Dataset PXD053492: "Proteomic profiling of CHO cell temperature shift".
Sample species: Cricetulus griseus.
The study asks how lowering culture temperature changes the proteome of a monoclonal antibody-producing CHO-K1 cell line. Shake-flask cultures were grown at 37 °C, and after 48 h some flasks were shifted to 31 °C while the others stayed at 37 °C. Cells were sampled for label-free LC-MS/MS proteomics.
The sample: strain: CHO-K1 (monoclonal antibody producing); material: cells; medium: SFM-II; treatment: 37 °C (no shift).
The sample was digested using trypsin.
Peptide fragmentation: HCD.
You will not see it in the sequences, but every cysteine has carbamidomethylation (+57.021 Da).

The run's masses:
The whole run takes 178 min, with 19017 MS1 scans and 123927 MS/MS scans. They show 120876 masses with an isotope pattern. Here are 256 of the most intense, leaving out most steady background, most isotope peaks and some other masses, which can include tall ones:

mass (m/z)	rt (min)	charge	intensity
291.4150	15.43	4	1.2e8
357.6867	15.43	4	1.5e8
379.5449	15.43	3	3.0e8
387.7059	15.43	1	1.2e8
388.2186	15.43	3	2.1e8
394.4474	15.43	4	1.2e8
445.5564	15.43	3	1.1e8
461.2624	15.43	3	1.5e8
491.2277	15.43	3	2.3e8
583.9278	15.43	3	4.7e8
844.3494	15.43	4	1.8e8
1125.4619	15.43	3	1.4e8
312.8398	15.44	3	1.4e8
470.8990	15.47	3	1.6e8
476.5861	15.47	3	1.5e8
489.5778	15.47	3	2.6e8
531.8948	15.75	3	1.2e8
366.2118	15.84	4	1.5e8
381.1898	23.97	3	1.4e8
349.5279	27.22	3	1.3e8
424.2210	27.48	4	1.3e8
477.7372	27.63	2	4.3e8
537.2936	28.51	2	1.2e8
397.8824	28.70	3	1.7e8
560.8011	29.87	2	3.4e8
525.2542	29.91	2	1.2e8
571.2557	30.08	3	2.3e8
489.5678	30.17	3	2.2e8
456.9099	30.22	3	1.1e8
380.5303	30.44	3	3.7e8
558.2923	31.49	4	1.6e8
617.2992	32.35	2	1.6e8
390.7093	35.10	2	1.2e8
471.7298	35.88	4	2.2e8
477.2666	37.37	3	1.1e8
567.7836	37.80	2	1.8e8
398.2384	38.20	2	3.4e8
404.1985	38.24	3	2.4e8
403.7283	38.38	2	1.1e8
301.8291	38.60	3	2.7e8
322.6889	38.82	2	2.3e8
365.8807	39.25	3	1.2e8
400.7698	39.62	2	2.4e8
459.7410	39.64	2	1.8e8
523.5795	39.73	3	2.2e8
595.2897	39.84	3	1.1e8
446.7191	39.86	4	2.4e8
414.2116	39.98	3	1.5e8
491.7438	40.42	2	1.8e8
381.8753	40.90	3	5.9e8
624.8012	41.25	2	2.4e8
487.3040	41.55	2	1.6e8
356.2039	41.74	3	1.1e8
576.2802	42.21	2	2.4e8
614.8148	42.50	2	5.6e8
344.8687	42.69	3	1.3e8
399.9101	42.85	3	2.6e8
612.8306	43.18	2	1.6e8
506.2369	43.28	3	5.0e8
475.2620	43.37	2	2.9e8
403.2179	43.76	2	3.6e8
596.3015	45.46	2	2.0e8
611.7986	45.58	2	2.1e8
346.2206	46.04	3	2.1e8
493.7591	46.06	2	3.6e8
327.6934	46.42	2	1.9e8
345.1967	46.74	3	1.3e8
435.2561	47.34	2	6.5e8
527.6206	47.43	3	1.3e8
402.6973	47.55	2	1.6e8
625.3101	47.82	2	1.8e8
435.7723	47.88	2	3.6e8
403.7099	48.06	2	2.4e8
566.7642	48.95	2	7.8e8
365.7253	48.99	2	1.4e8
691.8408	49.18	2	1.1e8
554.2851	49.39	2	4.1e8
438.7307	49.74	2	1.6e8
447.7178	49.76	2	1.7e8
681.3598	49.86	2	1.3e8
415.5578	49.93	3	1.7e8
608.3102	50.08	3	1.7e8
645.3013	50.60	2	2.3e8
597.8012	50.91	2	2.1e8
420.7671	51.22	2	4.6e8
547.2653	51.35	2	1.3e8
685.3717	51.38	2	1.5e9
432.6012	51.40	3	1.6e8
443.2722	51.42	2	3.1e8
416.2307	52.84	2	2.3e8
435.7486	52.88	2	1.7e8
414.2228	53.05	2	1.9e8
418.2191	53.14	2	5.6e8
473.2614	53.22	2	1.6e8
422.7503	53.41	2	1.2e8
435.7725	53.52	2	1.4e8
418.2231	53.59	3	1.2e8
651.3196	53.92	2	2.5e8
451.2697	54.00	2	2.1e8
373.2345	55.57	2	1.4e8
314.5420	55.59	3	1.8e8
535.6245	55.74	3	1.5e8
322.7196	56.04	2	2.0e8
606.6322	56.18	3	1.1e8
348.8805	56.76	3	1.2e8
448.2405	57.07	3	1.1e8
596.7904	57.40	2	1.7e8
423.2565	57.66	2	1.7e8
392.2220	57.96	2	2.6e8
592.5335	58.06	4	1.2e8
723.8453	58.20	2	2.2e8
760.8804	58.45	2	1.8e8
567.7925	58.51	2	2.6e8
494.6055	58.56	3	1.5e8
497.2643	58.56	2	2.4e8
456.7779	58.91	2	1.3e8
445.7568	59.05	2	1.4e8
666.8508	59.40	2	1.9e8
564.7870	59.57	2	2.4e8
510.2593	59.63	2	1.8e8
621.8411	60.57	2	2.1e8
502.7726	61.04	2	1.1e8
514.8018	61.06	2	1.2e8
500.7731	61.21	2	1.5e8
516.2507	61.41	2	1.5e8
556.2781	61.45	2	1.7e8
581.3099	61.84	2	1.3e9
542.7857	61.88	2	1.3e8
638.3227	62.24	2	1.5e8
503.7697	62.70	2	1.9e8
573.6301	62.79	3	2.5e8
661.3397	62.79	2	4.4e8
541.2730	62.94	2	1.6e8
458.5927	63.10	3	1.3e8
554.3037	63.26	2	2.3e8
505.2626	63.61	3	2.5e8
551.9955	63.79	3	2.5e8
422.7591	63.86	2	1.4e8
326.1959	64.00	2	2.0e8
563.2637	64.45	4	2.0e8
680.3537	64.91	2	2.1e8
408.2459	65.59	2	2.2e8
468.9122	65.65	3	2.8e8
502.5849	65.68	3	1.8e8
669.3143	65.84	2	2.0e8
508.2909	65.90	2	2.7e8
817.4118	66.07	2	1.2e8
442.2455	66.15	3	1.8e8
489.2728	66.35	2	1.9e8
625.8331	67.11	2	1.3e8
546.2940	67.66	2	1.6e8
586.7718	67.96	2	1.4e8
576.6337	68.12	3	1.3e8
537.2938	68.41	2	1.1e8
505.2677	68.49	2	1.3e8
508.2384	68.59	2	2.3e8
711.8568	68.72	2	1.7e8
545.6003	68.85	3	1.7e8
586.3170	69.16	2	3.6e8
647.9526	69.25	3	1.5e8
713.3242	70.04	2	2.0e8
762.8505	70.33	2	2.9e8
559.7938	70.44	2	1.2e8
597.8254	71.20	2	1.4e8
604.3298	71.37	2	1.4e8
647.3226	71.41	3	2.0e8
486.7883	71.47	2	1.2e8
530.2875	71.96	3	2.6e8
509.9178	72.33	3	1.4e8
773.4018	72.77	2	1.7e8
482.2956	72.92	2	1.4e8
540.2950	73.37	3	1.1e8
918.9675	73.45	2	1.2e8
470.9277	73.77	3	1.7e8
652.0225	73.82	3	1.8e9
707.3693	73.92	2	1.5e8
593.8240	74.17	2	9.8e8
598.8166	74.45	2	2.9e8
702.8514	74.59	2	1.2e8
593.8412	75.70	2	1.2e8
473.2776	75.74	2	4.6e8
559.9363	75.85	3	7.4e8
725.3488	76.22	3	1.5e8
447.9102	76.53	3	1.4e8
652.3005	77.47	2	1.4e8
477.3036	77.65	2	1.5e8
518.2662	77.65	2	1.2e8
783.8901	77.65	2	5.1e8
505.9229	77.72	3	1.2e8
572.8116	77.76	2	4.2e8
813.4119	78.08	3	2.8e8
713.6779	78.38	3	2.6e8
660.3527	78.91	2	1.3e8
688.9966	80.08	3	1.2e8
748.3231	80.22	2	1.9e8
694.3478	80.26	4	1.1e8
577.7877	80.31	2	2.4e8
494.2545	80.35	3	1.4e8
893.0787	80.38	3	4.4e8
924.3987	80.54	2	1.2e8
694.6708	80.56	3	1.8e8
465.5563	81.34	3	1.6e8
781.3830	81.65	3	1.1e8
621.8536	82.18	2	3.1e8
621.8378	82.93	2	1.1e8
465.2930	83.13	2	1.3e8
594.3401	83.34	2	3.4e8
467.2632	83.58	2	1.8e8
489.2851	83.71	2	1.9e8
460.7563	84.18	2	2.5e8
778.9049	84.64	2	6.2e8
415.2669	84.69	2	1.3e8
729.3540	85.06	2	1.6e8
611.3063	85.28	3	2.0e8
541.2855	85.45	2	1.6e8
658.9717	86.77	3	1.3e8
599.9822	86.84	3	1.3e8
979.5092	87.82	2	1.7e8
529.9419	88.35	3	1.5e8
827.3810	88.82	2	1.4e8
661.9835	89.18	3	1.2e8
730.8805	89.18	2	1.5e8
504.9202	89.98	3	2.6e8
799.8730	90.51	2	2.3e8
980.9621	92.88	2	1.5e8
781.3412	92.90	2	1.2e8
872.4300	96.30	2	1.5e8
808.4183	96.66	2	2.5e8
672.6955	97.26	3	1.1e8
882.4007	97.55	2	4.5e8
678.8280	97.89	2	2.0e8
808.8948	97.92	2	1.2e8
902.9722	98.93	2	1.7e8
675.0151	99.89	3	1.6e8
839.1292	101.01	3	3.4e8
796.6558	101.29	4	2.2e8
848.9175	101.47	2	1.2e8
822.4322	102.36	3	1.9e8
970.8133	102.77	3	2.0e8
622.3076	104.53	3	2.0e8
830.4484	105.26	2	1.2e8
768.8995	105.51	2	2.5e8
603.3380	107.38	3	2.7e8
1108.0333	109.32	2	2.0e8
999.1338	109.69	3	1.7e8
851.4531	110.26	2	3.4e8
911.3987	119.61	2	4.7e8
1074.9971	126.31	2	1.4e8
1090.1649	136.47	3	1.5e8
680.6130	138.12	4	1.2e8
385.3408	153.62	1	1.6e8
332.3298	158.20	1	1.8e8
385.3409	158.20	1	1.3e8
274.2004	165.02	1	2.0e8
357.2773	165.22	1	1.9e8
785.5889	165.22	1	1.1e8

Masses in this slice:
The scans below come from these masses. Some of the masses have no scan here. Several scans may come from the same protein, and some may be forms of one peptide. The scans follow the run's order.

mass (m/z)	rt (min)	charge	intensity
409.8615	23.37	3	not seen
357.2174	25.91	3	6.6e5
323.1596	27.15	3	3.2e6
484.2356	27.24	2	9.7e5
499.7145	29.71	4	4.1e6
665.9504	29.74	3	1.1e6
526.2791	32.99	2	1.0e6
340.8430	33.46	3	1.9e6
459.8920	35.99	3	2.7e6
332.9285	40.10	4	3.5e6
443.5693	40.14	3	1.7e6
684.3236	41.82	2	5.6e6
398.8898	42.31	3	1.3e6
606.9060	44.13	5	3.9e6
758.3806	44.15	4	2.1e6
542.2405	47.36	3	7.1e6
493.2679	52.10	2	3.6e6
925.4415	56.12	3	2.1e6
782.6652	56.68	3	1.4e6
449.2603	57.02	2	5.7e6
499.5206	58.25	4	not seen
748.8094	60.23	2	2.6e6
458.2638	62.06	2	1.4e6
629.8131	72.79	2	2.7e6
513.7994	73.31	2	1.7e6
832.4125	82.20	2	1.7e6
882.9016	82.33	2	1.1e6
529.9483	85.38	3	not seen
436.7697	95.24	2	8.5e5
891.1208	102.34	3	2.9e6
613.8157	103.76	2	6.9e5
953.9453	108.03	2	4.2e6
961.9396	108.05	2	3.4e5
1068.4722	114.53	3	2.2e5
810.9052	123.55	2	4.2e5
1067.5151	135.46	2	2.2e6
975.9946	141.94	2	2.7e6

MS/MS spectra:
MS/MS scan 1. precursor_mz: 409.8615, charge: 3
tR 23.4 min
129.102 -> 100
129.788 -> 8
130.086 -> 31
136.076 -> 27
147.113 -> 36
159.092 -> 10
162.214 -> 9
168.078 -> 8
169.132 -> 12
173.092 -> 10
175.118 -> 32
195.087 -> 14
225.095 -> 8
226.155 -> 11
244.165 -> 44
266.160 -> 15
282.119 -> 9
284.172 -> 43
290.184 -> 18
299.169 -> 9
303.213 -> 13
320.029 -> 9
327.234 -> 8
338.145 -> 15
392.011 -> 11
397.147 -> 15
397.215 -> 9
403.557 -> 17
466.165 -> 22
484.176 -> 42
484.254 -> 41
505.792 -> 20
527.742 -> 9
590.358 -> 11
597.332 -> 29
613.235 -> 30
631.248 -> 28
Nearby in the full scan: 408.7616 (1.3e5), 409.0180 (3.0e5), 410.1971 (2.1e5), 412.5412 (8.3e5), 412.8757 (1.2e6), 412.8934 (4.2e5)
Ion assignments: 129.102 (y1-H2O) | 130.086 (y1-NH3) | 147.113 (y1) | 195.087 (b2) | 266.160 (y2-H2O) | 282.119 (b3) | 284.172 (y2) | 299.169 (y5++) | 338.145 (int. AEH) | 397.147 (b4) | 466.165 (b5-H2O) | 484.176 (b5) | 484.254 (y4) | 597.332 (y5) | 613.235 (b6-H2O) | 631.248 (b6)
Candidates:
* HGSDSFLAEHK - 99%

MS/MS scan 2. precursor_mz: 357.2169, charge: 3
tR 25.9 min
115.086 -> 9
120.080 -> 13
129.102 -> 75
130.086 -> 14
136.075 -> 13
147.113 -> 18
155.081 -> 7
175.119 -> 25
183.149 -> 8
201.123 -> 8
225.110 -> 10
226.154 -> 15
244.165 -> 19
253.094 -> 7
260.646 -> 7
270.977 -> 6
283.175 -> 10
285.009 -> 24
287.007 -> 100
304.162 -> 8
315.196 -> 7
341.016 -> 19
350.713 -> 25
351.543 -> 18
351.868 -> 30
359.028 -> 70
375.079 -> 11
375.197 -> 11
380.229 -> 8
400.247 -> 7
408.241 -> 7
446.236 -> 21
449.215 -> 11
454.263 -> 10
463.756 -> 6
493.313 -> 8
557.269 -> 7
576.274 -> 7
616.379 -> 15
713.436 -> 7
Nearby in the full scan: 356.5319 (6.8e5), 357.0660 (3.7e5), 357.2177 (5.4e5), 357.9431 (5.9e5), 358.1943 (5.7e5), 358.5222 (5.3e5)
Ion assignments: 120.080 (immonium F) | 129.102 (y1-H2O) | 130.086 (y1-NH3) | 147.113 (y1) | 244.165 (y2) | 351.543 (prec-NH3+++) | 454.263 (b4) | 616.379 (y5) | 713.436 (y6)
Candidates:
* KVEPPFKPK - 99%
Likely co-fragmented peptide: KPGPLEAAER (3+, m/z 356.53): 175.119 (y1) | 226.154 (b2) | 283.175 (b3) | 304.162 (y2) | 375.197 (y3) | 380.229 (b4) | 446.236 (y4) | 493.313 (b5)

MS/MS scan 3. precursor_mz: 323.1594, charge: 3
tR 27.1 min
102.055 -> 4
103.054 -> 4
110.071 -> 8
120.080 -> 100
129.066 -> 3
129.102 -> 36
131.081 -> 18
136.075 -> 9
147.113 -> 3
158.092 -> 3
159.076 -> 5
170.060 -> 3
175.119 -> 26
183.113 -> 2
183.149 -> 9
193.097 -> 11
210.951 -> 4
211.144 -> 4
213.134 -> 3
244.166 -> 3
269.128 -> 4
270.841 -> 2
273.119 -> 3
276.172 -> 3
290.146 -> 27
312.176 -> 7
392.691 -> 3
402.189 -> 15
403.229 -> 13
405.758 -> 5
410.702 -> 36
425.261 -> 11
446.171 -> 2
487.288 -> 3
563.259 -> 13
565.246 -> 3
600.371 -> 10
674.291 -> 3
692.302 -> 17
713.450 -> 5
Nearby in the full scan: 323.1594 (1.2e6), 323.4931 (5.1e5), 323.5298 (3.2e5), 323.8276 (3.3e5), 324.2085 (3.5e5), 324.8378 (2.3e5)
Ion assignments: 102.055 (immonium E) | 120.080 (immonium F) | 158.092 (y1-NH3) | 175.119 (y1) | 273.119 (y2-NH3) | 276.172 (b2) | 290.146 (y2) | 402.189 (y6-NH3++) | 403.229 (y3) | 410.702 (y6++) | 563.259 (y4) | 565.246 (b4) | 674.291 (y5-H2O) | 692.302 (y5)
Candidates:
* FKECLDR - 99%

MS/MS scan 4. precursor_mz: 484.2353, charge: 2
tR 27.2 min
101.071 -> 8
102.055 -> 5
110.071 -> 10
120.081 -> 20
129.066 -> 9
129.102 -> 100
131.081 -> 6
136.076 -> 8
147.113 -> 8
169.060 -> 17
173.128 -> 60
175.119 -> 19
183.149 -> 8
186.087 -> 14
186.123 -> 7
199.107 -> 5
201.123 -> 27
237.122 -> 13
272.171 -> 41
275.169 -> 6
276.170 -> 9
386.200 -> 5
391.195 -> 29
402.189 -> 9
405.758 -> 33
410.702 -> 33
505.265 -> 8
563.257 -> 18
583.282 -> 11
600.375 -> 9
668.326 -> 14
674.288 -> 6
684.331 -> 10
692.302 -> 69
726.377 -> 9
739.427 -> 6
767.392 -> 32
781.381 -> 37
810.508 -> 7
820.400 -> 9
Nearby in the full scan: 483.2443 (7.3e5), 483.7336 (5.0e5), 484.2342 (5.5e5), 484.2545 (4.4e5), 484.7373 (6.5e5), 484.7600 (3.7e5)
The same neutral mass as scan 3, at another charge and at about the same time. Shared peaks include scan 3's b2, y1, y4, y5 and y6++.
Ion assignments: 102.055 (immonium E) | 120.081 (immonium F) | 175.119 (y1) | 276.170 (b2) | 386.200 (y3-NH3) | 402.189 (y6-NH3++) | 410.702 (y6++) | 563.257 (y4) | 674.288 (y5-H2O) | 692.302 (y5) | 820.400 (y6)
Candidates:
* FKECLDR - 99%

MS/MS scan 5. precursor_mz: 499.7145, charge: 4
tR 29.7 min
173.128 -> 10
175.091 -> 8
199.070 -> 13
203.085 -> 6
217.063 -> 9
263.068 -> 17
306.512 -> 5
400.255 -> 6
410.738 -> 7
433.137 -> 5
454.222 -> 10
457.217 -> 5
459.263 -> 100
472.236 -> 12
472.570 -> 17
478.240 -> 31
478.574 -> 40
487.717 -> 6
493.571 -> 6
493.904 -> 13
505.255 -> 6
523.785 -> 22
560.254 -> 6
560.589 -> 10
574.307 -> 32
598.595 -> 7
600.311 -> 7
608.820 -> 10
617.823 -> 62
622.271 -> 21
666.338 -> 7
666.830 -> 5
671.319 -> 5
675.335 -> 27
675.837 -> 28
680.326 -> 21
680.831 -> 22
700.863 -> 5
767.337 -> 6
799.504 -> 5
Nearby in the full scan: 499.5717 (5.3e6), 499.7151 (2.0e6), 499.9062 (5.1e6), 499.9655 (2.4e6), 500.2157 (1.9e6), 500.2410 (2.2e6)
Ion assignments: 175.091 (a2) | 203.085 (b2) | 505.255 (y4) | 560.254 (y13+++) | 560.589 (y13+++ isotope) | 598.595 (y14+++) | 622.271 (y15+++)
Candidates:
* MADFHKEEMDEQDKDK - 90%

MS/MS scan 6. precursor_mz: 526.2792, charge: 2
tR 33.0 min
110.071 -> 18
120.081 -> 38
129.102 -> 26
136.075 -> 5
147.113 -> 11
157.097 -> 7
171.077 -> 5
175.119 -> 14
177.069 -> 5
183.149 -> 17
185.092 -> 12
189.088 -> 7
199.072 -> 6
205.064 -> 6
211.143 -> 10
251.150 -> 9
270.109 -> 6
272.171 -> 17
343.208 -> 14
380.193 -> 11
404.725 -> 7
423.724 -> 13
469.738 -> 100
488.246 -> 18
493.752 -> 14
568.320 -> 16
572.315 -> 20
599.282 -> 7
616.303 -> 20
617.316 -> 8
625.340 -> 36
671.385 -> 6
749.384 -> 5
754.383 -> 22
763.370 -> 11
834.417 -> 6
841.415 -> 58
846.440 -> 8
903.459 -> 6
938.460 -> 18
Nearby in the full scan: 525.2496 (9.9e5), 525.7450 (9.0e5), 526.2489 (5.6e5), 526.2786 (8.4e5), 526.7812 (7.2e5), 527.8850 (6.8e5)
Ion assignments: 157.097 (int. PS-CO) | 175.119 (y1) | 183.149 (a2) | 185.092 (int. PS) | 211.143 (b2) | 343.208 (y3) | 380.193 (int. GPQP) | 469.738 (y9++) | 568.320 (y5) | 625.340 (y6) | 754.383 (y7) | 841.415 (y8) | 938.460 (y9)
Candidates:
* LPSEGPQPAR - 99%

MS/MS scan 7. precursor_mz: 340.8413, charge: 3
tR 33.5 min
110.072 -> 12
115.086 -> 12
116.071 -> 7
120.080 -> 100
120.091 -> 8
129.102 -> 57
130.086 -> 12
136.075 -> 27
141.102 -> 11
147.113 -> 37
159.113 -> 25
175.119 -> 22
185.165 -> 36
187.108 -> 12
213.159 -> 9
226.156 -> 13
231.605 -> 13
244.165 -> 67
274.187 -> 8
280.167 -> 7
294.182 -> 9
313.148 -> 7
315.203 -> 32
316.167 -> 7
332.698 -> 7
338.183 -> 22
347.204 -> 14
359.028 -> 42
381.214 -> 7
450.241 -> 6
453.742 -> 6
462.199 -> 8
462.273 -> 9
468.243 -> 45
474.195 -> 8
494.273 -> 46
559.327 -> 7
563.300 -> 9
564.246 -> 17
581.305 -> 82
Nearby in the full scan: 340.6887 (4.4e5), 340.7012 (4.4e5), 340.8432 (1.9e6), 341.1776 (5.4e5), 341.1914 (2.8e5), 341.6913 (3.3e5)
Ion assignments: 120.080 (immonium F) | 129.102 (y1-H2O) | 130.086 (y1-NH3) | 147.113 (y1) | 226.156 (y2-H2O) | 231.605 (b4++) | 244.165 (y2) | 280.167 (y5++) | 315.203 (y3) | 316.167 (int. PFA) | 462.199 (b4) | 462.273 (y4) | 559.327 (y5)
Candidates:
* MKSDPFAPK - 90%

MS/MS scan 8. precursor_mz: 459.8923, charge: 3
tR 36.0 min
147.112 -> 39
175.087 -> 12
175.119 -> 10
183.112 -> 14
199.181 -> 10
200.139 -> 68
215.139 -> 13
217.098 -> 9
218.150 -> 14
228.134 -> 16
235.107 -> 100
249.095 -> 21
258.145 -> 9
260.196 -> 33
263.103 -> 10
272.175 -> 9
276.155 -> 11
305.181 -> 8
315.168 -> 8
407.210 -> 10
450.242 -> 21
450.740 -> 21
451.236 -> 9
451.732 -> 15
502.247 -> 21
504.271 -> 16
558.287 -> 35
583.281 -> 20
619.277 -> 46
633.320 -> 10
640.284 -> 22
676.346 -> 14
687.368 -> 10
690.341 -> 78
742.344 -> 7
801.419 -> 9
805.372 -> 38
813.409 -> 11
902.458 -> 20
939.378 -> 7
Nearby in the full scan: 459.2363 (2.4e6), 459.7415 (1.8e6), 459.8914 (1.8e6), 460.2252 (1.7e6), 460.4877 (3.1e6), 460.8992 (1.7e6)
Ion assignments: 147.112 (y1) | 235.107 (a2) | 258.145 (y2-H2O) | 263.103 (b2) | 276.155 (y2) | 315.168 (int. VTN) | 451.732 (y8++) | 502.247 (y4) | 558.287 (y11++) | 687.368 (y6) | 801.419 (y7) | 902.458 (y8)
Candidates:
* DFGGVTNGKPEEK - 99%

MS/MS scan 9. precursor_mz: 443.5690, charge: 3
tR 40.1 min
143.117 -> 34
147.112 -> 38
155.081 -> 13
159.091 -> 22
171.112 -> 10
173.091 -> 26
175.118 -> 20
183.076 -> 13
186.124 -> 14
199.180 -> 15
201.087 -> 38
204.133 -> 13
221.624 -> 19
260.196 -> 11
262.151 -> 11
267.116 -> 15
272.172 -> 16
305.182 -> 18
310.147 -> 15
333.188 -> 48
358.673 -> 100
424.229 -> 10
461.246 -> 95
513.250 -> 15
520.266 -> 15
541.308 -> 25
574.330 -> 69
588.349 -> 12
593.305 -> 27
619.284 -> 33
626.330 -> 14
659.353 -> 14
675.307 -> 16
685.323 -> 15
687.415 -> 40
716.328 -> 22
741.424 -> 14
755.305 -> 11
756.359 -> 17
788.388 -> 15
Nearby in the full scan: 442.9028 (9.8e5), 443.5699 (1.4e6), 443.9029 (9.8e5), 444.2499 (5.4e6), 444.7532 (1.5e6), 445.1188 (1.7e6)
Ion assignments: 147.112 (y1) | 159.091 (immonium W) | 186.124 (y2-H2O) | 204.133 (y2) | 221.624 (y4++) | 262.151 (y5-H2O++) | 305.182 (y3) | 424.229 (y4-H2O) | 520.266 (y9-NH3++) | 541.308 (y5) | 675.307 (b6) | 741.424 (y7) | 788.388 (b7)
Candidates:
* SGKWESLVHTGK - 99%
Likely co-fragmented peptide: EALLQASR (2+, m/z 444.25): 175.118 (y1) | 201.087 (b2) | 333.188 (y3) | 461.246 (y4) | 574.330 (y5) | 687.415 (y6)

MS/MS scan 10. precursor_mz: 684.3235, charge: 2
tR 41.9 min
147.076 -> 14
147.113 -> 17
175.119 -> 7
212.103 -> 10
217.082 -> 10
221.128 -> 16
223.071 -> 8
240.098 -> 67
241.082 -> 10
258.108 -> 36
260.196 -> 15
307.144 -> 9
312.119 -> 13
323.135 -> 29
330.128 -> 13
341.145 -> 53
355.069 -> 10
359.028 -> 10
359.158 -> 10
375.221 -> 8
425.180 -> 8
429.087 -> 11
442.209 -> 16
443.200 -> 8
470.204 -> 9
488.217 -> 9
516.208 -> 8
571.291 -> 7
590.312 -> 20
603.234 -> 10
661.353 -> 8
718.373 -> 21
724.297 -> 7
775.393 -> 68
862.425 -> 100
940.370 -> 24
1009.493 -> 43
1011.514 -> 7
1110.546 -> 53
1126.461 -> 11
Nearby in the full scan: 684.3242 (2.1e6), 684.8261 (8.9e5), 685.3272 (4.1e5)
Ion assignments: 147.113 (y1) | 240.098 (b2-H2O) | 241.082 (b2-NH3) | 258.108 (b2) | 260.196 (y2) | 341.145 (b3-H2O) | 359.158 (b3) | 375.221 (y3) | 488.217 (b4-H2O) | 590.312 (y5) | 661.353 (y6) | 718.373 (y7) | 775.393 (y8) | 862.425 (y9) | 1009.493 (y10) | 1110.546 (y11)
Candidates:
* EQTFSGGASQDIK - 99%

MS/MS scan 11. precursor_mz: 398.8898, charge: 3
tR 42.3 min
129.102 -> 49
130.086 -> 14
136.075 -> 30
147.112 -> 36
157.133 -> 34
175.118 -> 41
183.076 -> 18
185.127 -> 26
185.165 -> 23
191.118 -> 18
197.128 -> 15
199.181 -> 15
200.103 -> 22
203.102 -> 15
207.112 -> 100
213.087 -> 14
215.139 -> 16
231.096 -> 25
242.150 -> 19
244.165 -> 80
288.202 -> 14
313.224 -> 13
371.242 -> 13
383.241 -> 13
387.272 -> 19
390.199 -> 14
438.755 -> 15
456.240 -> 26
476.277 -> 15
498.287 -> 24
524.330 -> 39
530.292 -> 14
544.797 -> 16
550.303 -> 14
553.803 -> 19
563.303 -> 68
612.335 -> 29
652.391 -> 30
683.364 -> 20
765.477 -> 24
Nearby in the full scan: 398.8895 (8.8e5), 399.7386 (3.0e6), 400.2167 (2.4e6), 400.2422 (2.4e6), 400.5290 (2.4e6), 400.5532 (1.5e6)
Ion assignments: 175.118 (y1) | 183.076 (b2-NH3) | 200.103 (b2) | 288.202 (y2) | 383.241 (y6++) | 387.272 (y3) | 438.755 (y7-H2O++) | 498.287 (y8++) | 524.330 (y4) | 553.803 (y9-NH3++) | 652.391 (y5) | 765.477 (y6)
Candidates:
* AQTELQHVLR - 99%

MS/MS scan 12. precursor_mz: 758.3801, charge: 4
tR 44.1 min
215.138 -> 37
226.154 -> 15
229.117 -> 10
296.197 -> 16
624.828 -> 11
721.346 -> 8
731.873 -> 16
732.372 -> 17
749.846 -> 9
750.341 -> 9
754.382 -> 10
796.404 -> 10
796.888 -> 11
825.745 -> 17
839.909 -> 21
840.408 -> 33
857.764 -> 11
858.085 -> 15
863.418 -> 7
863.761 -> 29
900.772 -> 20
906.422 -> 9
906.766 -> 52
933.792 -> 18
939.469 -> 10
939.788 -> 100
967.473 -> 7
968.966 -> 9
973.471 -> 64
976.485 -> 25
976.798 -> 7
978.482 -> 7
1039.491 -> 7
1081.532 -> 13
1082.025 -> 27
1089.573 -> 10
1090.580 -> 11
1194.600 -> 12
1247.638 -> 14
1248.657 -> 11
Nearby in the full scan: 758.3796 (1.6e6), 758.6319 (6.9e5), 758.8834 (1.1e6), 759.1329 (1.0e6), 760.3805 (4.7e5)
Ion assignments: 215.138 (b2) | 296.197 (b3-H2O) | 721.346 (y20+++) | 731.873 (y13++) | 732.372 (y13++ isotope) | 796.404 (y14++) | 839.909 (y15++) | 840.408 (y15++ isotope) | 863.418 (y24+++) | 939.469 (y26+++) | 976.485 (y8) | 1081.532 (y20++) | 1082.025 (y20++ isotope) | 1089.573 (y9) | 1090.580 (y9 isotope) | 1247.638 (y11)
Candidates:
* LTVENSPKPETGVSESQGTLGEEEEKKK - 90%

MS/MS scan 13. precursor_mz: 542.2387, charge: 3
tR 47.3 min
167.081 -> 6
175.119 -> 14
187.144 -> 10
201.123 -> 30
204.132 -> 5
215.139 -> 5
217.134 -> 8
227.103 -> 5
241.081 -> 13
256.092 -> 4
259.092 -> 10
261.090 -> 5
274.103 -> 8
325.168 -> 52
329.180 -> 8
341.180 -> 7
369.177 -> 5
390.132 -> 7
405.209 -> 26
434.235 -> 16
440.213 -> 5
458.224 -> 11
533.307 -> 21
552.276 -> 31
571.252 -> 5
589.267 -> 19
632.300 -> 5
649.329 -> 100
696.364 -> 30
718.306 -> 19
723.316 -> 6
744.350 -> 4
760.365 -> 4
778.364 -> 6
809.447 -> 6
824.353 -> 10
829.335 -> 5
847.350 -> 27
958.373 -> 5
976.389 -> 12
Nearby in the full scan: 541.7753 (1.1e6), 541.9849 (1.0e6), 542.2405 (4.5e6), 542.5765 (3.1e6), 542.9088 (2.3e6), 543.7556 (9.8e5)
Ion assignments: 175.119 (y1) | 227.103 (int. EP) | 241.081 (int. EE-H2O) | 259.092 (int. EE) | 261.090 (int. EM) | 325.168 (y5++) | 329.180 (b3) | 390.132 (int. EEM) | 405.209 (y3) | 440.213 (b4-H2O) | 458.224 (b4) | 552.276 (y4) | 571.252 (b5-H2O) | 589.267 (b5) | 632.300 (y5-NH3) | 649.329 (y5) | 718.306 (b6) | 760.365 (y6-H2O) | 778.364 (y6) | 829.335 (b7-H2O) | 847.350 (b7) | 958.373 (b8-H2O) | 976.389 (b8)
Candidates:
* KAEEMEEEPFTER - 90%
Likely co-fragmented peptide: GDTLYVGTTR (2+, m/z 541.77): 274.103 (b3) | 434.235 (y4) | 533.307 (y5) | 696.364 (y6) | 809.447 (y7)

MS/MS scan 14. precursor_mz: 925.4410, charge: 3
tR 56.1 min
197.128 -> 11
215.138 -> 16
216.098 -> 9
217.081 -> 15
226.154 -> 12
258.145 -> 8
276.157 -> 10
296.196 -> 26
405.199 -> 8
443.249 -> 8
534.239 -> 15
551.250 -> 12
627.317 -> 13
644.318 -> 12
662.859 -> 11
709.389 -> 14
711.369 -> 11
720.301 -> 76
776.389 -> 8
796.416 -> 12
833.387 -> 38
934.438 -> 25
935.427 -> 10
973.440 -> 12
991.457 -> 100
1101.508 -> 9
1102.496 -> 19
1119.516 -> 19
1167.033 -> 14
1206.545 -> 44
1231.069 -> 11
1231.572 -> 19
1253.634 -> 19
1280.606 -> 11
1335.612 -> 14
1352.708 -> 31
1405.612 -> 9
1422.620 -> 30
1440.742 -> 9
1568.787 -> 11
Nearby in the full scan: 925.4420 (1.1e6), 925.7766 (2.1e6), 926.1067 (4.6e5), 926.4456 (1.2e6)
Against scan 12, the neutral mass is about 256.19 Da lighter. Recurring here: that scan's b2. Shifted by that mass: scan 12's y8 to 720.301 (y6 here), y9 to 833.387 (y7 here), y11 to 991.457 (y9 here).
Ion assignments: 197.128 (b2-H2O) | 215.138 (b2) | 216.098 (int. SQ) | 217.081 (int. SE) | 226.154 (int. PK) | 258.145 (y2-H2O) | 276.157 (y2) | 296.196 (b3-H2O) | 405.199 (y3) | 443.249 (b4) | 534.239 (y4) | 551.250 (y10-H2O++) | 627.317 (b12++) | 644.318 (b6) | 711.369 (b14-H2O++) | 720.301 (y6) | 776.389 (b15-NH3++) | 833.387 (y7) | 934.438 (y8) | 973.440 (y9-H2O) | 991.457 (y9) | 1101.508 (y10-H2O) | 1102.496 (y10-NH3) | 1119.516 (y10) | 1206.545 (y11) | 1231.069 (y23++) | 1231.572 (y23++ isotope) | 1253.634 (b12) | 1280.606 (y24++) | 1335.612 (y12) | 1352.708 (b13) | 1405.612 (y13-NH3) | 1422.620 (y13) | 1568.787 (b15)
Candidates:
* LTVENSPKPETGVSESQGTLGEEEEK - 99%

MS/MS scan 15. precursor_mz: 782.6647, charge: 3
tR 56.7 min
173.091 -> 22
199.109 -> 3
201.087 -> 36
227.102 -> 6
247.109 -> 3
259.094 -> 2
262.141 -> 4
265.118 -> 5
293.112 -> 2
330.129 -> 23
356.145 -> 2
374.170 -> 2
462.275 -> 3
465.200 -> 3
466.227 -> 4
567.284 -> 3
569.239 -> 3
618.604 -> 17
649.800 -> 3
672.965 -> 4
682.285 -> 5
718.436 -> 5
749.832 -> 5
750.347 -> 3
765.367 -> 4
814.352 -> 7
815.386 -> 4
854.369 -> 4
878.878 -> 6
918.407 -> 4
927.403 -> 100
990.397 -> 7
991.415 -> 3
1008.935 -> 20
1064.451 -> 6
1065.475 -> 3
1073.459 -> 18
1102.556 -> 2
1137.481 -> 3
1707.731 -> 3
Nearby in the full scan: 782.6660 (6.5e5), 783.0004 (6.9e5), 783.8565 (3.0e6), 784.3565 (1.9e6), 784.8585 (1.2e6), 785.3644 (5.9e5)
Ion assignments: 173.091 (a2) | 199.109 (int. PE-CO) | 201.087 (b2) | 227.102 (int. PE) | 259.094 (int. EE) | 262.141 (y2) | 265.118 (int. EY-CO) | 293.112 (int. EY) | 330.129 (b3) | 356.145 (int. PEE) | 466.227 (y4) | 567.284 (y5) | 649.800 (y11++) | 749.832 (y13++) | 814.352 (y14++) | 878.878 (y15++) | 918.407 (y16-H2O++) | 927.403 (y16++) | 1008.935 (y17++) | 1064.451 (y18-H2O++) | 1073.459 (y18++)
Candidates:
* AEEYPEEAEEREESTTGFDK - 99%

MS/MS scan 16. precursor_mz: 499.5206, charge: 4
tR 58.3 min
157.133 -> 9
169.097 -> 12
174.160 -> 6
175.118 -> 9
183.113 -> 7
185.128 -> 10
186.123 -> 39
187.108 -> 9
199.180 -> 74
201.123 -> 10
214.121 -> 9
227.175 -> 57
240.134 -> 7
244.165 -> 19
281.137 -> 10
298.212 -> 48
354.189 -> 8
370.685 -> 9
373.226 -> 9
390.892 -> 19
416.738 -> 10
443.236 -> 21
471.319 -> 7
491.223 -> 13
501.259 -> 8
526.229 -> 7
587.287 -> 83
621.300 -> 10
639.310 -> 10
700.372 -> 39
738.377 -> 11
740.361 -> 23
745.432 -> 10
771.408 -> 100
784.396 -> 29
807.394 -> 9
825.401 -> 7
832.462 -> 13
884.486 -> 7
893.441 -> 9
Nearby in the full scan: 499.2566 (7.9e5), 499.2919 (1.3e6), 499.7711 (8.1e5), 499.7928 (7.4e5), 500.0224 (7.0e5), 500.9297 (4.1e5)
Ion assignments: 187.108 (a2) | 244.165 (y2) | 373.226 (y7++) | 390.892 (y12+++) | 416.738 (y8++) | 526.229 (b5) | 621.300 (b6-H2O) | 639.310 (b6) | 738.377 (b7) | 745.432 (y7) | 807.394 (b8-H2O) | 825.401 (b8) | 832.462 (y8)
Candidates:
* DVSHSIVSPAAVSPAHPVPK - 90%

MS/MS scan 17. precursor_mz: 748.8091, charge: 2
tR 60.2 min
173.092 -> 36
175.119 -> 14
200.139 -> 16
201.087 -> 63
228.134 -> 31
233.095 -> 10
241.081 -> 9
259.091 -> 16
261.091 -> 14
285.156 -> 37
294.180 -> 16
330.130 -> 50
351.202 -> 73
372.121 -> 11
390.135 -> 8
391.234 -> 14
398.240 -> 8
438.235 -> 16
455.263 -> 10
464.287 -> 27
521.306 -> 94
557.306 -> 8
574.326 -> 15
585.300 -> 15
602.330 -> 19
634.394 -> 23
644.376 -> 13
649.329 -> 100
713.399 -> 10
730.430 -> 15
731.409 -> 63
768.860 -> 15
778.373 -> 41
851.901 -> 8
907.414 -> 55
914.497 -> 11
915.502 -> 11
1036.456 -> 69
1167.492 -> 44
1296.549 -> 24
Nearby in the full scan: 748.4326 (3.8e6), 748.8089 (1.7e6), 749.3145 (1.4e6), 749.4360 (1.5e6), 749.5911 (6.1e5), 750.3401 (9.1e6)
Relative to scan 13, the neutral mass is about 128.09 Da lighter. Shared peaks include that scan's y1, y5 and y6. Shifted by that mass: scan 13's b3 to 201.087 (b2 here), b4 to 330.130 (b3 here).
Ion assignments: 173.092 (a2) | 175.119 (y1) | 201.087 (b2) | 233.095 (int. EM-CO) | 241.081 (int. EE-H2O) | 259.091 (int. EE) | 261.091 (int. EM) | 330.130 (b3) | 372.121 (int. EEM-H2O) | 390.135 (int. EEM) | 649.329 (y5) | 778.373 (y6) | 907.414 (y7) | 1036.456 (y8) | 1167.492 (y9) | 1296.549 (y10)
Candidates:
* AEEMEEEPFTER - 99%

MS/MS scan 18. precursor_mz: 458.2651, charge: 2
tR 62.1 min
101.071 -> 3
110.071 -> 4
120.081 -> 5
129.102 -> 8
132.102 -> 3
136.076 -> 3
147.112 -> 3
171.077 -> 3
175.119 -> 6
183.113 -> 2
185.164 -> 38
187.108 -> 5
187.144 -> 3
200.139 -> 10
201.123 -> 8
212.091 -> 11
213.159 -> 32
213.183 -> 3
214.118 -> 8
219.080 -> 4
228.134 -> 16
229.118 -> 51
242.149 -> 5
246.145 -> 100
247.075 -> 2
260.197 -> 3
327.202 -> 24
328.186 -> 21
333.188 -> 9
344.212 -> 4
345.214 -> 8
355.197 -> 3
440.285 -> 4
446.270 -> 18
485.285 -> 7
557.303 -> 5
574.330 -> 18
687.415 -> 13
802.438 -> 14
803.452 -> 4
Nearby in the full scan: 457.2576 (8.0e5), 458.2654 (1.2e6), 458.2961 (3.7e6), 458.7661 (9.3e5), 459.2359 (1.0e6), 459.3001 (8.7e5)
Ion assignments: 101.071 (immonium Q) | 175.119 (y1) | 201.123 (a2) | 229.118 (b2) | 333.188 (y3) | 344.212 (y6++) | 446.270 (y4) | 557.303 (y5-NH3) | 574.330 (y5) | 687.415 (y6) | 802.438 (y7)
Candidates:
* LDIQLASR - 99%

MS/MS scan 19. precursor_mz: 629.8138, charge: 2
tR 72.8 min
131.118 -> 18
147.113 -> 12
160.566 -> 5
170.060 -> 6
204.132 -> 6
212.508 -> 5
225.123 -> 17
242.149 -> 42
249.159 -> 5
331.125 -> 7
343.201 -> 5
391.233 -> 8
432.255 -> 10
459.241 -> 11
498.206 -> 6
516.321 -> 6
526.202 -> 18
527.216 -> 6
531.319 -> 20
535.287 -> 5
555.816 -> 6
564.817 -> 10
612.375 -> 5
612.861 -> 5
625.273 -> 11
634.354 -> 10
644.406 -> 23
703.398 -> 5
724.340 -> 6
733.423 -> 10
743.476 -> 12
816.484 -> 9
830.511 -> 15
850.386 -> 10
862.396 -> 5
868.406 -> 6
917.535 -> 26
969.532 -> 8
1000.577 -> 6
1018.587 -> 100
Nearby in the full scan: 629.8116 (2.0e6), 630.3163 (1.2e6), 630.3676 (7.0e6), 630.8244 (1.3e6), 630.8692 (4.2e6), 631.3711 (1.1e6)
Ion assignments: 147.113 (y1) | 526.202 (b5) | 535.287 (y5) | 625.273 (b6) | 634.354 (y6) | 724.340 (b7) | 733.423 (y7)
Candidates:
* FSM(ox)GSVVAGM(ox)LK - 90%
Likely co-fragmented peptide: LQTSSVLVSGLR (2+, m/z 630.37): 242.149 (b2) | 432.255 (y4) | 644.406 (y6) | 743.476 (y7) | 830.511 (y8) | 917.535 (y9) | 1018.587 (y10)

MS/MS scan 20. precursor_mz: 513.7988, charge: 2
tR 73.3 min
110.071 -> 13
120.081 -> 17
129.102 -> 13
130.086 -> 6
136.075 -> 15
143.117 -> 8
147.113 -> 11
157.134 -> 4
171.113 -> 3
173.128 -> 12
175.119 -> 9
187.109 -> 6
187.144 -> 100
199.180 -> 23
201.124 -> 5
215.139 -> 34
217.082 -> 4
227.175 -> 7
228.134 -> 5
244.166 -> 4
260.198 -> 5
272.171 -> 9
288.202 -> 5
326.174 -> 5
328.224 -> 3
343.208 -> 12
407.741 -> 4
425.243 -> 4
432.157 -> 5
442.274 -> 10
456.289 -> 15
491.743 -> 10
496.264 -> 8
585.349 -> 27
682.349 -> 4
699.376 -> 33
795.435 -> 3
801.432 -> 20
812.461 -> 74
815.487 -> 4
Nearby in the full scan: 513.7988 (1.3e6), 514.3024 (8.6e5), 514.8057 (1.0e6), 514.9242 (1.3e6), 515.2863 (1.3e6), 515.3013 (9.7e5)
Ion assignments: 175.119 (y1) | 187.144 (a2) | 199.180 (int. IL-CO) | 215.139 (b2) | 227.175 (int. IL) | 228.134 (int. LN) | 272.171 (y2) | 328.224 (b3) | 343.208 (y3) | 425.243 (b4-NH3) | 442.274 (b4) | 456.289 (y4) | 682.349 (y6-NH3) | 699.376 (y6) | 795.435 (y7-NH3) | 812.461 (y7)
Candidates:
* TILNELAPR - 99%

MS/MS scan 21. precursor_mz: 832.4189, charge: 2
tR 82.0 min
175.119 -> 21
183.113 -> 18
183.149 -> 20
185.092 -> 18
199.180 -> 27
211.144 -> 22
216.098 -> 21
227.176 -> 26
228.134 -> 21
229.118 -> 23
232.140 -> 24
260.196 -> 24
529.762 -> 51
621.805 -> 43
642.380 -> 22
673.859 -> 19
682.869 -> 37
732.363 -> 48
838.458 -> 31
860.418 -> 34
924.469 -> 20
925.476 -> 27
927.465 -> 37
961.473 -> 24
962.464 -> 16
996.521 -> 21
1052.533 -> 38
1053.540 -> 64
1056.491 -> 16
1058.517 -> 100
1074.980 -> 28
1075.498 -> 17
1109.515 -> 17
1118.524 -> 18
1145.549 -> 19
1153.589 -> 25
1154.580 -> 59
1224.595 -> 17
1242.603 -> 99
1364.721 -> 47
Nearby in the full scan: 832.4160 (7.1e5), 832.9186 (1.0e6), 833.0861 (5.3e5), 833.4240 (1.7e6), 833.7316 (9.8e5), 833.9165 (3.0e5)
Ion assignments: 175.119 (y1) | 232.140 (y2) | 924.469 (y8) | 1052.533 (y10) | 1153.589 (y11)
Candidates:
* GDQPLTGAYTVTLDGR - 65%

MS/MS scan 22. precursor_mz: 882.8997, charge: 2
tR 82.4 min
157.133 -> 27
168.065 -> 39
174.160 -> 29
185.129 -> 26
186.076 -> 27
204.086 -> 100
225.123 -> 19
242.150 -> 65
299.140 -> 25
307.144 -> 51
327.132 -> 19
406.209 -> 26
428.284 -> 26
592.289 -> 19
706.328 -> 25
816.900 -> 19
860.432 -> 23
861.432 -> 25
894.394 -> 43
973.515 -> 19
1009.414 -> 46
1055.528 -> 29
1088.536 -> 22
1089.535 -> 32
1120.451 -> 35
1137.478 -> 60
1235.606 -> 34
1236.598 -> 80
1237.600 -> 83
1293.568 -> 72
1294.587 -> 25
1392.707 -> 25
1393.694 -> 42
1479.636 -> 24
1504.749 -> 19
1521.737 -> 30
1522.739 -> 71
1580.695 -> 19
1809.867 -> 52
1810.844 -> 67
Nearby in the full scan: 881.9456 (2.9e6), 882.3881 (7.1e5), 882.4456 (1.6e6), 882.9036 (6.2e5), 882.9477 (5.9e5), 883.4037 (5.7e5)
Ion assignments: 157.133 (a2) | 185.129 (b2) | 307.144 (y2) | 406.209 (y3) | 592.289 (y4) | 706.328 (y5) | 894.394 (y7) | 1009.414 (y8) | 1120.451 (y9-NH3) | 1137.478 (y9) | 1293.568 (y11) | 1479.636 (y13) | 1580.695 (y14)
Candidates:
* ALTGEGVQDGMNWVCK - 99%

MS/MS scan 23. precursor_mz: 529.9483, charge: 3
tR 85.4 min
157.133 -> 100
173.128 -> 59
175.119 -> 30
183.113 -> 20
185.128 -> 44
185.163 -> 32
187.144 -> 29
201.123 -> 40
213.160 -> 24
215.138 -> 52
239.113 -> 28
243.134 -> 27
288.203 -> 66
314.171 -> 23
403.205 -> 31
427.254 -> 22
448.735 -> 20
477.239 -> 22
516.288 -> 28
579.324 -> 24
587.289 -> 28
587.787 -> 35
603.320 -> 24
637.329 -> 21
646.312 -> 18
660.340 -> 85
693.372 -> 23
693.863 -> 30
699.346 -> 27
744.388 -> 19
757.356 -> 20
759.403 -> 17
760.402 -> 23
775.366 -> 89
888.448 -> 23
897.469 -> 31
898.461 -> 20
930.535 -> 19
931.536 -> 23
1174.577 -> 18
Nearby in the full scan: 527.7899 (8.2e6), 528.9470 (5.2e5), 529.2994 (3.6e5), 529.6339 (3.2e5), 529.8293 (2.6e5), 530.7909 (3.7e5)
Ion assignments: 157.133 (a2) | 175.119 (y1) | 185.128 (b2) | 314.171 (b3) | 403.205 (y3) | 427.254 (b4) | 516.288 (y4) | 603.320 (y5) | 660.340 (y6) | 757.356 (y7-H2O) | 775.366 (y7) | 888.448 (y8)
Candidates:
* AIELATTLDGSLNNR - 99%

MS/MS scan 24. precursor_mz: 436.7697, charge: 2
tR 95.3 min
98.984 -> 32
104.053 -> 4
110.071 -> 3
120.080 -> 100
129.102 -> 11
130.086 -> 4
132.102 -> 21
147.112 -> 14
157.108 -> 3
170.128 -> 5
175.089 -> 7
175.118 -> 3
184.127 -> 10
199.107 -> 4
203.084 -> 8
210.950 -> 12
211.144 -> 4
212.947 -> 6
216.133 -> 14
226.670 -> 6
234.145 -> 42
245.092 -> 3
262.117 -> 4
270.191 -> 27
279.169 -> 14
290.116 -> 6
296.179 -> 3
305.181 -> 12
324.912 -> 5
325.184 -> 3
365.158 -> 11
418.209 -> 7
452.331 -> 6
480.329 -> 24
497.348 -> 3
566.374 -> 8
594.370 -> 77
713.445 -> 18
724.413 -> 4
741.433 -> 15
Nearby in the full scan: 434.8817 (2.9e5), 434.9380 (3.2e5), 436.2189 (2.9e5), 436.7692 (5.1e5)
Ion assignments: 120.080 (immonium F) | 132.102 (y1) | 211.144 (int. LP) | 262.117 (int. NF) | 270.191 (b2) | 279.169 (y2) | 325.184 (int. PLN) | 452.331 (a4) | 480.329 (b4) | 566.374 (a5) | 594.370 (b5) | 713.445 (a6) | 724.413 (b6-NH3) | 741.433 (b6)
Candidates:
* RLPLNFL - 90%

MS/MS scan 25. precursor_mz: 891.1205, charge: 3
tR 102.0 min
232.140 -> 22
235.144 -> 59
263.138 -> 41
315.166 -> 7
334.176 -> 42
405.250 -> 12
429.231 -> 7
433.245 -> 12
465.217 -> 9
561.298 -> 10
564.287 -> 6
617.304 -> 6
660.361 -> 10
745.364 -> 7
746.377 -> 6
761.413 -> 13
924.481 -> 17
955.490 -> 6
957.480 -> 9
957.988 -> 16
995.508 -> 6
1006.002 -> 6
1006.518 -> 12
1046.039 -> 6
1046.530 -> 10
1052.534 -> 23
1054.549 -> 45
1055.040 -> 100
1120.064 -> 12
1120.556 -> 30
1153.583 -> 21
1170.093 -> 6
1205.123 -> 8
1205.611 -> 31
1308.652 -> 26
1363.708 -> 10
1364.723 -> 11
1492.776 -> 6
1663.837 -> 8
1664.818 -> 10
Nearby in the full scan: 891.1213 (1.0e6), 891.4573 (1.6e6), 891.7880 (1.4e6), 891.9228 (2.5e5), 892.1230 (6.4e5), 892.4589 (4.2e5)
Ion assignments: 232.140 (y2) | 235.144 (a2) | 263.138 (b2) | 334.176 (b3) | 405.250 (a4) | 429.231 (int. VTLD) | 433.245 (b4) | 561.298 (y5) | 564.287 (b5) | 617.304 (int. PPHIGD) | 660.361 (y6) | 761.413 (y7) | 924.481 (y8) | 957.480 (y18++) | 957.988 (y18++ isotope) | 995.508 (y9) | 1006.002 (y19++) | 1006.518 (b19++) | 1046.039 (y20-NH3++) | 1052.534 (y10) | 1054.549 (y20++) | 1120.064 (y21++) | 1120.556 (y21++ isotope) | 1153.583 (y11) | 1205.123 (y23++) | 1308.652 (b12) | 1363.708 (y13) | 1364.723 (y13 isotope) | 1663.837 (y16)
Candidates:
* YVAVMPPHIGDQPLTGAYTVTLDGR - 99%

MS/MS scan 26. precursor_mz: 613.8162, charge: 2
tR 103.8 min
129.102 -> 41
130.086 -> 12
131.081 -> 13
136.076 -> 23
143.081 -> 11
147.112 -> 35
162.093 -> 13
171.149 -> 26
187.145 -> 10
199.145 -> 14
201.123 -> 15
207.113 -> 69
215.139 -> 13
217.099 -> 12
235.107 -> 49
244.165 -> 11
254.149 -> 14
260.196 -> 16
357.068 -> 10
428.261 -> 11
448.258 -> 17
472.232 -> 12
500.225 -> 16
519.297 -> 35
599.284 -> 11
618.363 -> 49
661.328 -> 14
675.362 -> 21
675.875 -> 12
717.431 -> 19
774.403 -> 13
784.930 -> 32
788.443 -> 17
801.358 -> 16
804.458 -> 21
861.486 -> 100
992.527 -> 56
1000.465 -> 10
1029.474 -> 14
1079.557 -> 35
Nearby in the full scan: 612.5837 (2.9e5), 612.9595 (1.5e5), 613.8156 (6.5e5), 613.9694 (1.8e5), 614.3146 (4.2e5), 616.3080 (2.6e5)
Ion assignments: 129.102 (y1-H2O) | 130.086 (y1-NH3) | 147.112 (y1) | 171.149 (int. VV-CO) | 199.145 (int. VV) | 207.113 (a2) | 217.099 (b2-H2O) | 235.107 (b2) | 260.196 (y2) | 448.258 (y4) | 519.297 (y5) | 618.363 (y6) | 717.431 (y7) | 804.458 (y8) | 861.486 (y9) | 992.527 (y10) | 1079.557 (y11)
Candidates:
* FSMGSVVAGMLK - 99%

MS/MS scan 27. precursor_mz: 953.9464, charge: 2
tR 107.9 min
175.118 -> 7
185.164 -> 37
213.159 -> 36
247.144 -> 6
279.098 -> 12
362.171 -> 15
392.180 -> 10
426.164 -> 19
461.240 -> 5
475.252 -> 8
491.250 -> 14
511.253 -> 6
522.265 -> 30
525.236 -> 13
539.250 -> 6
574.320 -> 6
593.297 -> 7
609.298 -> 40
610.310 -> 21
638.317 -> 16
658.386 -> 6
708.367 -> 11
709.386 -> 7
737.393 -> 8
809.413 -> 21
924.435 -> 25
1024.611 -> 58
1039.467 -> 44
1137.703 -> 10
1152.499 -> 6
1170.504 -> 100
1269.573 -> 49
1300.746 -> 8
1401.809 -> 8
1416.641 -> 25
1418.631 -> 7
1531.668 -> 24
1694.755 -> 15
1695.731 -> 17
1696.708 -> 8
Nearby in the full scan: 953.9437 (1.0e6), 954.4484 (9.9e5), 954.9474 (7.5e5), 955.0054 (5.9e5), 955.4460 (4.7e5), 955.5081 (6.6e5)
Ion assignments: 175.118 (y1) | 185.164 (a2) | 213.159 (b2) | 247.144 (int. FV) | 279.098 (int. YD) | 362.171 (int. DFV) | 392.180 (int. LYD) | 426.164 (int. YDF) | 491.250 (b4) | 522.265 (y4) | 525.236 (int. YDFV) | 539.250 (int. LYDF) | 609.298 (y5) | 638.317 (b5) | 708.367 (y6) | 709.386 (a6) | 737.393 (b6) | 809.413 (y7) | 924.435 (y8) | 1039.467 (y9) | 1152.499 (y10-H2O) | 1170.504 (y10) | 1269.573 (y11) | 1416.641 (y12) | 1531.668 (y13)
Candidates:
* VLYDFVMDDTVSPYSR - 99%

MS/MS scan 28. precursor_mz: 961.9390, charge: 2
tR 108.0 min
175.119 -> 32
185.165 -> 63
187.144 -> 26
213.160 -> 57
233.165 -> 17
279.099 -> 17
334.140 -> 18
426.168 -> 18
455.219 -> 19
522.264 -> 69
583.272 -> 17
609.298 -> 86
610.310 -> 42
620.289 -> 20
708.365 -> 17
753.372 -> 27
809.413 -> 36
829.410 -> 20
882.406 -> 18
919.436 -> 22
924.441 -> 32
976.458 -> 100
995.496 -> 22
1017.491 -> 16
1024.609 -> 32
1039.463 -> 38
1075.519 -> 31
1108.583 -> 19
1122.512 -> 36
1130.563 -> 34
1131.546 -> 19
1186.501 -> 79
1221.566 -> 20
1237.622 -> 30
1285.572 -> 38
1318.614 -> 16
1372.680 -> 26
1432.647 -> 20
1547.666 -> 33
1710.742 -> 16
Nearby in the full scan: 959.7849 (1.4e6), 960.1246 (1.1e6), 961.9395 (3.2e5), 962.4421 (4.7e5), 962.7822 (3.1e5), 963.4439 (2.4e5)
Compared with scan 27, the neutral mass is about 15.99 Da heavier. The peaks in common include that scan's b2, y1, y4, y5, y6, y7, y8 and y9. Moved by the same mass: scan 27's y10 to 1186.501, y11 to 1285.572, y12 to 1432.647, y13 to 1547.666.
Ion assignments: 175.119 (y1) | 185.165 (a2) | 213.160 (b2) | 279.099 (int. YD) | 426.168 (int. YDF) | 522.264 (y4) | 609.298 (y5) | 708.365 (y6) | 809.413 (y7) | 924.441 (y8) | 1039.463 (y9) | 1122.512 (y10-CH4SO) | 1186.501 (y10) | 1221.566 (y11-CH4SO) | 1285.572 (y11) | 1432.647 (y12) | 1547.666 (y13) | 1710.742 (y14)
Candidates:
* VLYDFVM(ox)DDTVSPYSR - 99%
Likely co-fragmented peptide: TLNDELEIIEGMKFDR (2+, m/z 961.98): 753.372 (y6) | 995.496 (y8) | 1108.583 (y9) | 1237.622 (y10)

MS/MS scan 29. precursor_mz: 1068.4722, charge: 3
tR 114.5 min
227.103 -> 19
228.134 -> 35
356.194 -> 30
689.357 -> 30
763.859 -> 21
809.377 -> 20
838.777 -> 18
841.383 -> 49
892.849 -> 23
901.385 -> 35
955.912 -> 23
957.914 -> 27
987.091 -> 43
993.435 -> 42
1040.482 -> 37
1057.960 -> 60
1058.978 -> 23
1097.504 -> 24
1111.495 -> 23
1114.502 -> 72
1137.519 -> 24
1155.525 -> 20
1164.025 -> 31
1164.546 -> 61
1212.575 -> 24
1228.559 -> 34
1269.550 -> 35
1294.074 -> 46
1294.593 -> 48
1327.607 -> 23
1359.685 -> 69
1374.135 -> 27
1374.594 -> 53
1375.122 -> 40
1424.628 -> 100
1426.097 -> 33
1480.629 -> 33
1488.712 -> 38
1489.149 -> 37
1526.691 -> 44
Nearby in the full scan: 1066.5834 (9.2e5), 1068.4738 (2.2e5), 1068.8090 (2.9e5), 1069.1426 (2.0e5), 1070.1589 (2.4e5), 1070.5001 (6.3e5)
Ion assignments: 228.134 (b2) | 356.194 (b3) | 763.859 (y14++) | 809.377 (y7) | 901.385 (y16++) | 957.914 (y17++) | 993.435 (y18++) | 1057.960 (y19++) | 1097.504 (y9) | 1114.502 (y20++) | 1155.525 (y21-NH3++) | 1164.025 (y21++) | 1228.559 (y22++) | 1269.550 (y11) | 1294.074 (y23++) | 1424.628 (y25++) | 1526.691 (y14)
Candidates:
* NLQTCMEVLEALCDGSLGDCKEAAEAYR - 99%

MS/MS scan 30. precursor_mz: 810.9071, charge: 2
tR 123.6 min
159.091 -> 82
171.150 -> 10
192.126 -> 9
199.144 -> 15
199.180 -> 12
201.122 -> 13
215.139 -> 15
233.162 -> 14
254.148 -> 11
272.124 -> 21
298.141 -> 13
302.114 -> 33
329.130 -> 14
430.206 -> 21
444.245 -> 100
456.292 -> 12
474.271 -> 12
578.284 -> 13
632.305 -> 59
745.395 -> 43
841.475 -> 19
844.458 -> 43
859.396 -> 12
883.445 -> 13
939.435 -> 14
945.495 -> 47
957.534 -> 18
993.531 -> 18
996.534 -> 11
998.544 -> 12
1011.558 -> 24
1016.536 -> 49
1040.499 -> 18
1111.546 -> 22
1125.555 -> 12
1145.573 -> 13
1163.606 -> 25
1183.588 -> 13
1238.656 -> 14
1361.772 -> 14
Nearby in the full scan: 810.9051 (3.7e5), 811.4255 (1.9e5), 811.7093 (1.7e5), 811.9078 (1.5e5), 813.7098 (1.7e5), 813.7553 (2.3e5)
Ion assignments: 159.091 (immonium W) | 201.122 (int. TV) | 272.124 (b3) | 298.141 (int. PAE) | 302.114 (int. DW) | 444.245 (y4) | 632.305 (y6) | 745.395 (y7) | 844.458 (y8) | 945.495 (y9) | 998.544 (y10-H2O) | 1016.536 (y10) | 1163.606 (y11)
Candidates:
* GVDWFATVIGMPAEK - 99%

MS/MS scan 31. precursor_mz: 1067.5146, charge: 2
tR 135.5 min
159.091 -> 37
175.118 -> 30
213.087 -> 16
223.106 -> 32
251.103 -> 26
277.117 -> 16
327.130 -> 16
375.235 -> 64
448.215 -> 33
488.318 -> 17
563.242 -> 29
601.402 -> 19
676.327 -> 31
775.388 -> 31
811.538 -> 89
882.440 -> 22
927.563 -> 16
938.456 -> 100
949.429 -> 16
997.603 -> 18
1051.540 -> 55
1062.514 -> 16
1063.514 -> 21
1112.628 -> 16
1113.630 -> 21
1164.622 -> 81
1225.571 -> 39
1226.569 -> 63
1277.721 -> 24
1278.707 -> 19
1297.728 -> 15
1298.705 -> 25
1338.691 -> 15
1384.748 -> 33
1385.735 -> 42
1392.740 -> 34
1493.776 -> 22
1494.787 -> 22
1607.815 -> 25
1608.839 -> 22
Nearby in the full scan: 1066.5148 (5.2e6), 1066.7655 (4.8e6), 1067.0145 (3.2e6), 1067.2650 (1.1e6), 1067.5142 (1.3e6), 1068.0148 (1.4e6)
Ion assignments: 175.118 (y1) | 223.106 (a2) | 251.103 (b2) | 277.117 (int. FE) | 448.215 (y4) | 563.242 (y5) | 676.327 (y6) | 775.388 (y7) | 938.456 (y8) | 1051.540 (y9) | 1164.622 (y10) | 1277.721 (y11) | 1392.740 (y12) | 1493.776 (y13) | 1494.787 (y13 isotope) | 1607.815 (y14)
Candidates:
* SYFENTDILIYVIDSADR - 99%

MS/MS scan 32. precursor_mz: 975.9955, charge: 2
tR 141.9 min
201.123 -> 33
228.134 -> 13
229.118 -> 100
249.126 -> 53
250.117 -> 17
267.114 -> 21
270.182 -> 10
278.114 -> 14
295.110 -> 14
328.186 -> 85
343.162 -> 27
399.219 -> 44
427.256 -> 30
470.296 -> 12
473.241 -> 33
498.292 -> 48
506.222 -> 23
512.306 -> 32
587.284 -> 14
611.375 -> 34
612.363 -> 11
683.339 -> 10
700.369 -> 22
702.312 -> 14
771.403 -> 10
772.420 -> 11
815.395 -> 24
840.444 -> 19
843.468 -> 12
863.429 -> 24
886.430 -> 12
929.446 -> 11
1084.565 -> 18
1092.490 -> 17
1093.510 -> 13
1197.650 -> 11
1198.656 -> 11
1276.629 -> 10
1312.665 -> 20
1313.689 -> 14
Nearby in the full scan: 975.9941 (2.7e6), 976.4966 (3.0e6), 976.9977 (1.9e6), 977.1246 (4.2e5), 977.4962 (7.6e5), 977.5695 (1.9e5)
Ion assignments: nothing assigned
Candidates: unassigned

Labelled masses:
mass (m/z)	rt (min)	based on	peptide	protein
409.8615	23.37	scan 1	HGSDSFLAEHK	Fkbp3
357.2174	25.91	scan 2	KVEPPFKPK	Prkcd
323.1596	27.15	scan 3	FKECLDR	Naa15
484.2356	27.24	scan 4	FKECLDR	Naa15
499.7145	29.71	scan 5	MADFHKEEMDEQDKDK	Thrap3
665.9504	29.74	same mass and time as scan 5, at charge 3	MADFHKEEMDEQDKDK	Thrap3
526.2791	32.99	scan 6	LPSEGPQPAR	Blvrb
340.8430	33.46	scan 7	MKSDPFAPK	Thrap3
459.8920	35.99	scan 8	DFGGVTNGKPEEK	Acad9
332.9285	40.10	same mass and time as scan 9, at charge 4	SGKWESLVHTGK	Thrap3
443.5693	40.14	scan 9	SGKWESLVHTGK	Thrap3
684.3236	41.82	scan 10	EQTFSGGASQDIK	Thrap3
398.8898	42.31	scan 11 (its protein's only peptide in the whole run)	AQTELQHVLR	Smpd2 (rests on one peptide)
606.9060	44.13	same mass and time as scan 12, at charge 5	LTVENSPKPETGVSESQGTLGEEEEKKK	Denr
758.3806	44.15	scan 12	LTVENSPKPETGVSESQGTLGEEEEKKK	Denr
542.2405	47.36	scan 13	KAEEMEEEPFTER	Thrap3
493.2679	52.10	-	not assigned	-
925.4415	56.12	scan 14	LTVENSPKPETGVSESQGTLGEEEEK	Denr
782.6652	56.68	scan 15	AEEYPEEAEEREESTTGFDK	Thrap3
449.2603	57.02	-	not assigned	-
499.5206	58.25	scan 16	DVSHSIVSPAAVSPAHPVPK	Metap1d
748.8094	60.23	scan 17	AEEMEEEPFTER	Thrap3
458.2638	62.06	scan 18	LDIQLASR	Commd2
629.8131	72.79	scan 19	FSM(ox)GSVVAGM(ox)LK	Acad9
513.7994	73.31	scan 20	TILNELAPR	Commd2
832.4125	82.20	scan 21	GDQPLTGAYTVTLDGR (uncertain)	Blvrb, if the peptide is right
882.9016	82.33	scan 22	ALTGEGVQDGMNWVCK	Arl3
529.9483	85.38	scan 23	AIELATTLDGSLNNR	Naa15
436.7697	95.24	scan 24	RLPLNFL	Naa15
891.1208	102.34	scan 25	YVAVMPPHIGDQPLTGAYTVTLDGR	Blvrb
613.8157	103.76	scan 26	FSMGSVVAGMLK	Acad9
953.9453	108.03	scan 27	VLYDFVMDDTVSPYSR	Degs1
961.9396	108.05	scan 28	VLYDFVM(ox)DDTVSPYSR	Degs1
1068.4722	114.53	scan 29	NLQTCMEVLEALCDGSLGDCKEAAEAYR	Naa15
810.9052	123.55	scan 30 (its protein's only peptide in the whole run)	GVDWFATVIGMPAEK	Mfsd10 (rests on one peptide)
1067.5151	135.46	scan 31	SYFENTDILIYVIDSADR	Arl3
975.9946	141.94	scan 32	not assigned	-

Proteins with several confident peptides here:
- Scans 3, 4, 23, 24 and 29: 4 peptides of N-alpha-acetyltransferase 15, NatA auxiliary subunit isoform X2 (Naa15, A0A8C2MAB8). These scans cover residues 295-301, 306-312 and 782-824 of its 865 residues.
- Scans 5, 7, 9, 10, 13, 15 and 17: 7 peptides of Thyroid hormone receptor-associated protein 3 (Thrap3, A0A8C2LF43). These scans cover residues 203-215, 385-393, 419-434, 466-477, 482-494 and 790-809 of its 952 residues.
- Scans 6 and 25: 2 peptides of Flavin reductase (NADPH) (Blvrb, A0A8C2MZH1). These scans cover residues 40-49 and 146-170 of its 206 residues. Scan 21 may belong here too.
- Scans 8, 19 and 26: 2 peptides of Complex I assembly factor ACAD9, mitochondrial (Acad9, A0A061IML4). These scans cover residues 257-269 and 312-323 of its 628 residues.
- Scans 12 and 14: 2 peptides of Density-regulated protein (Denr, A0A8C2N3T0). These scans cover residues 68-95 of its 198 residues.
- Scans 18 and 20: 2 peptides of COMM domain containing 2 (Commd2, G3IA75). These scans cover residues 112-120 and 131-138 of its 199 residues.
- Scans 22 and 31: 2 peptides of ADP-ribosylation factor-like protein 3 (Arl3, G3I757). These scans cover residues 80-97 and 160-175 of its 182 residues.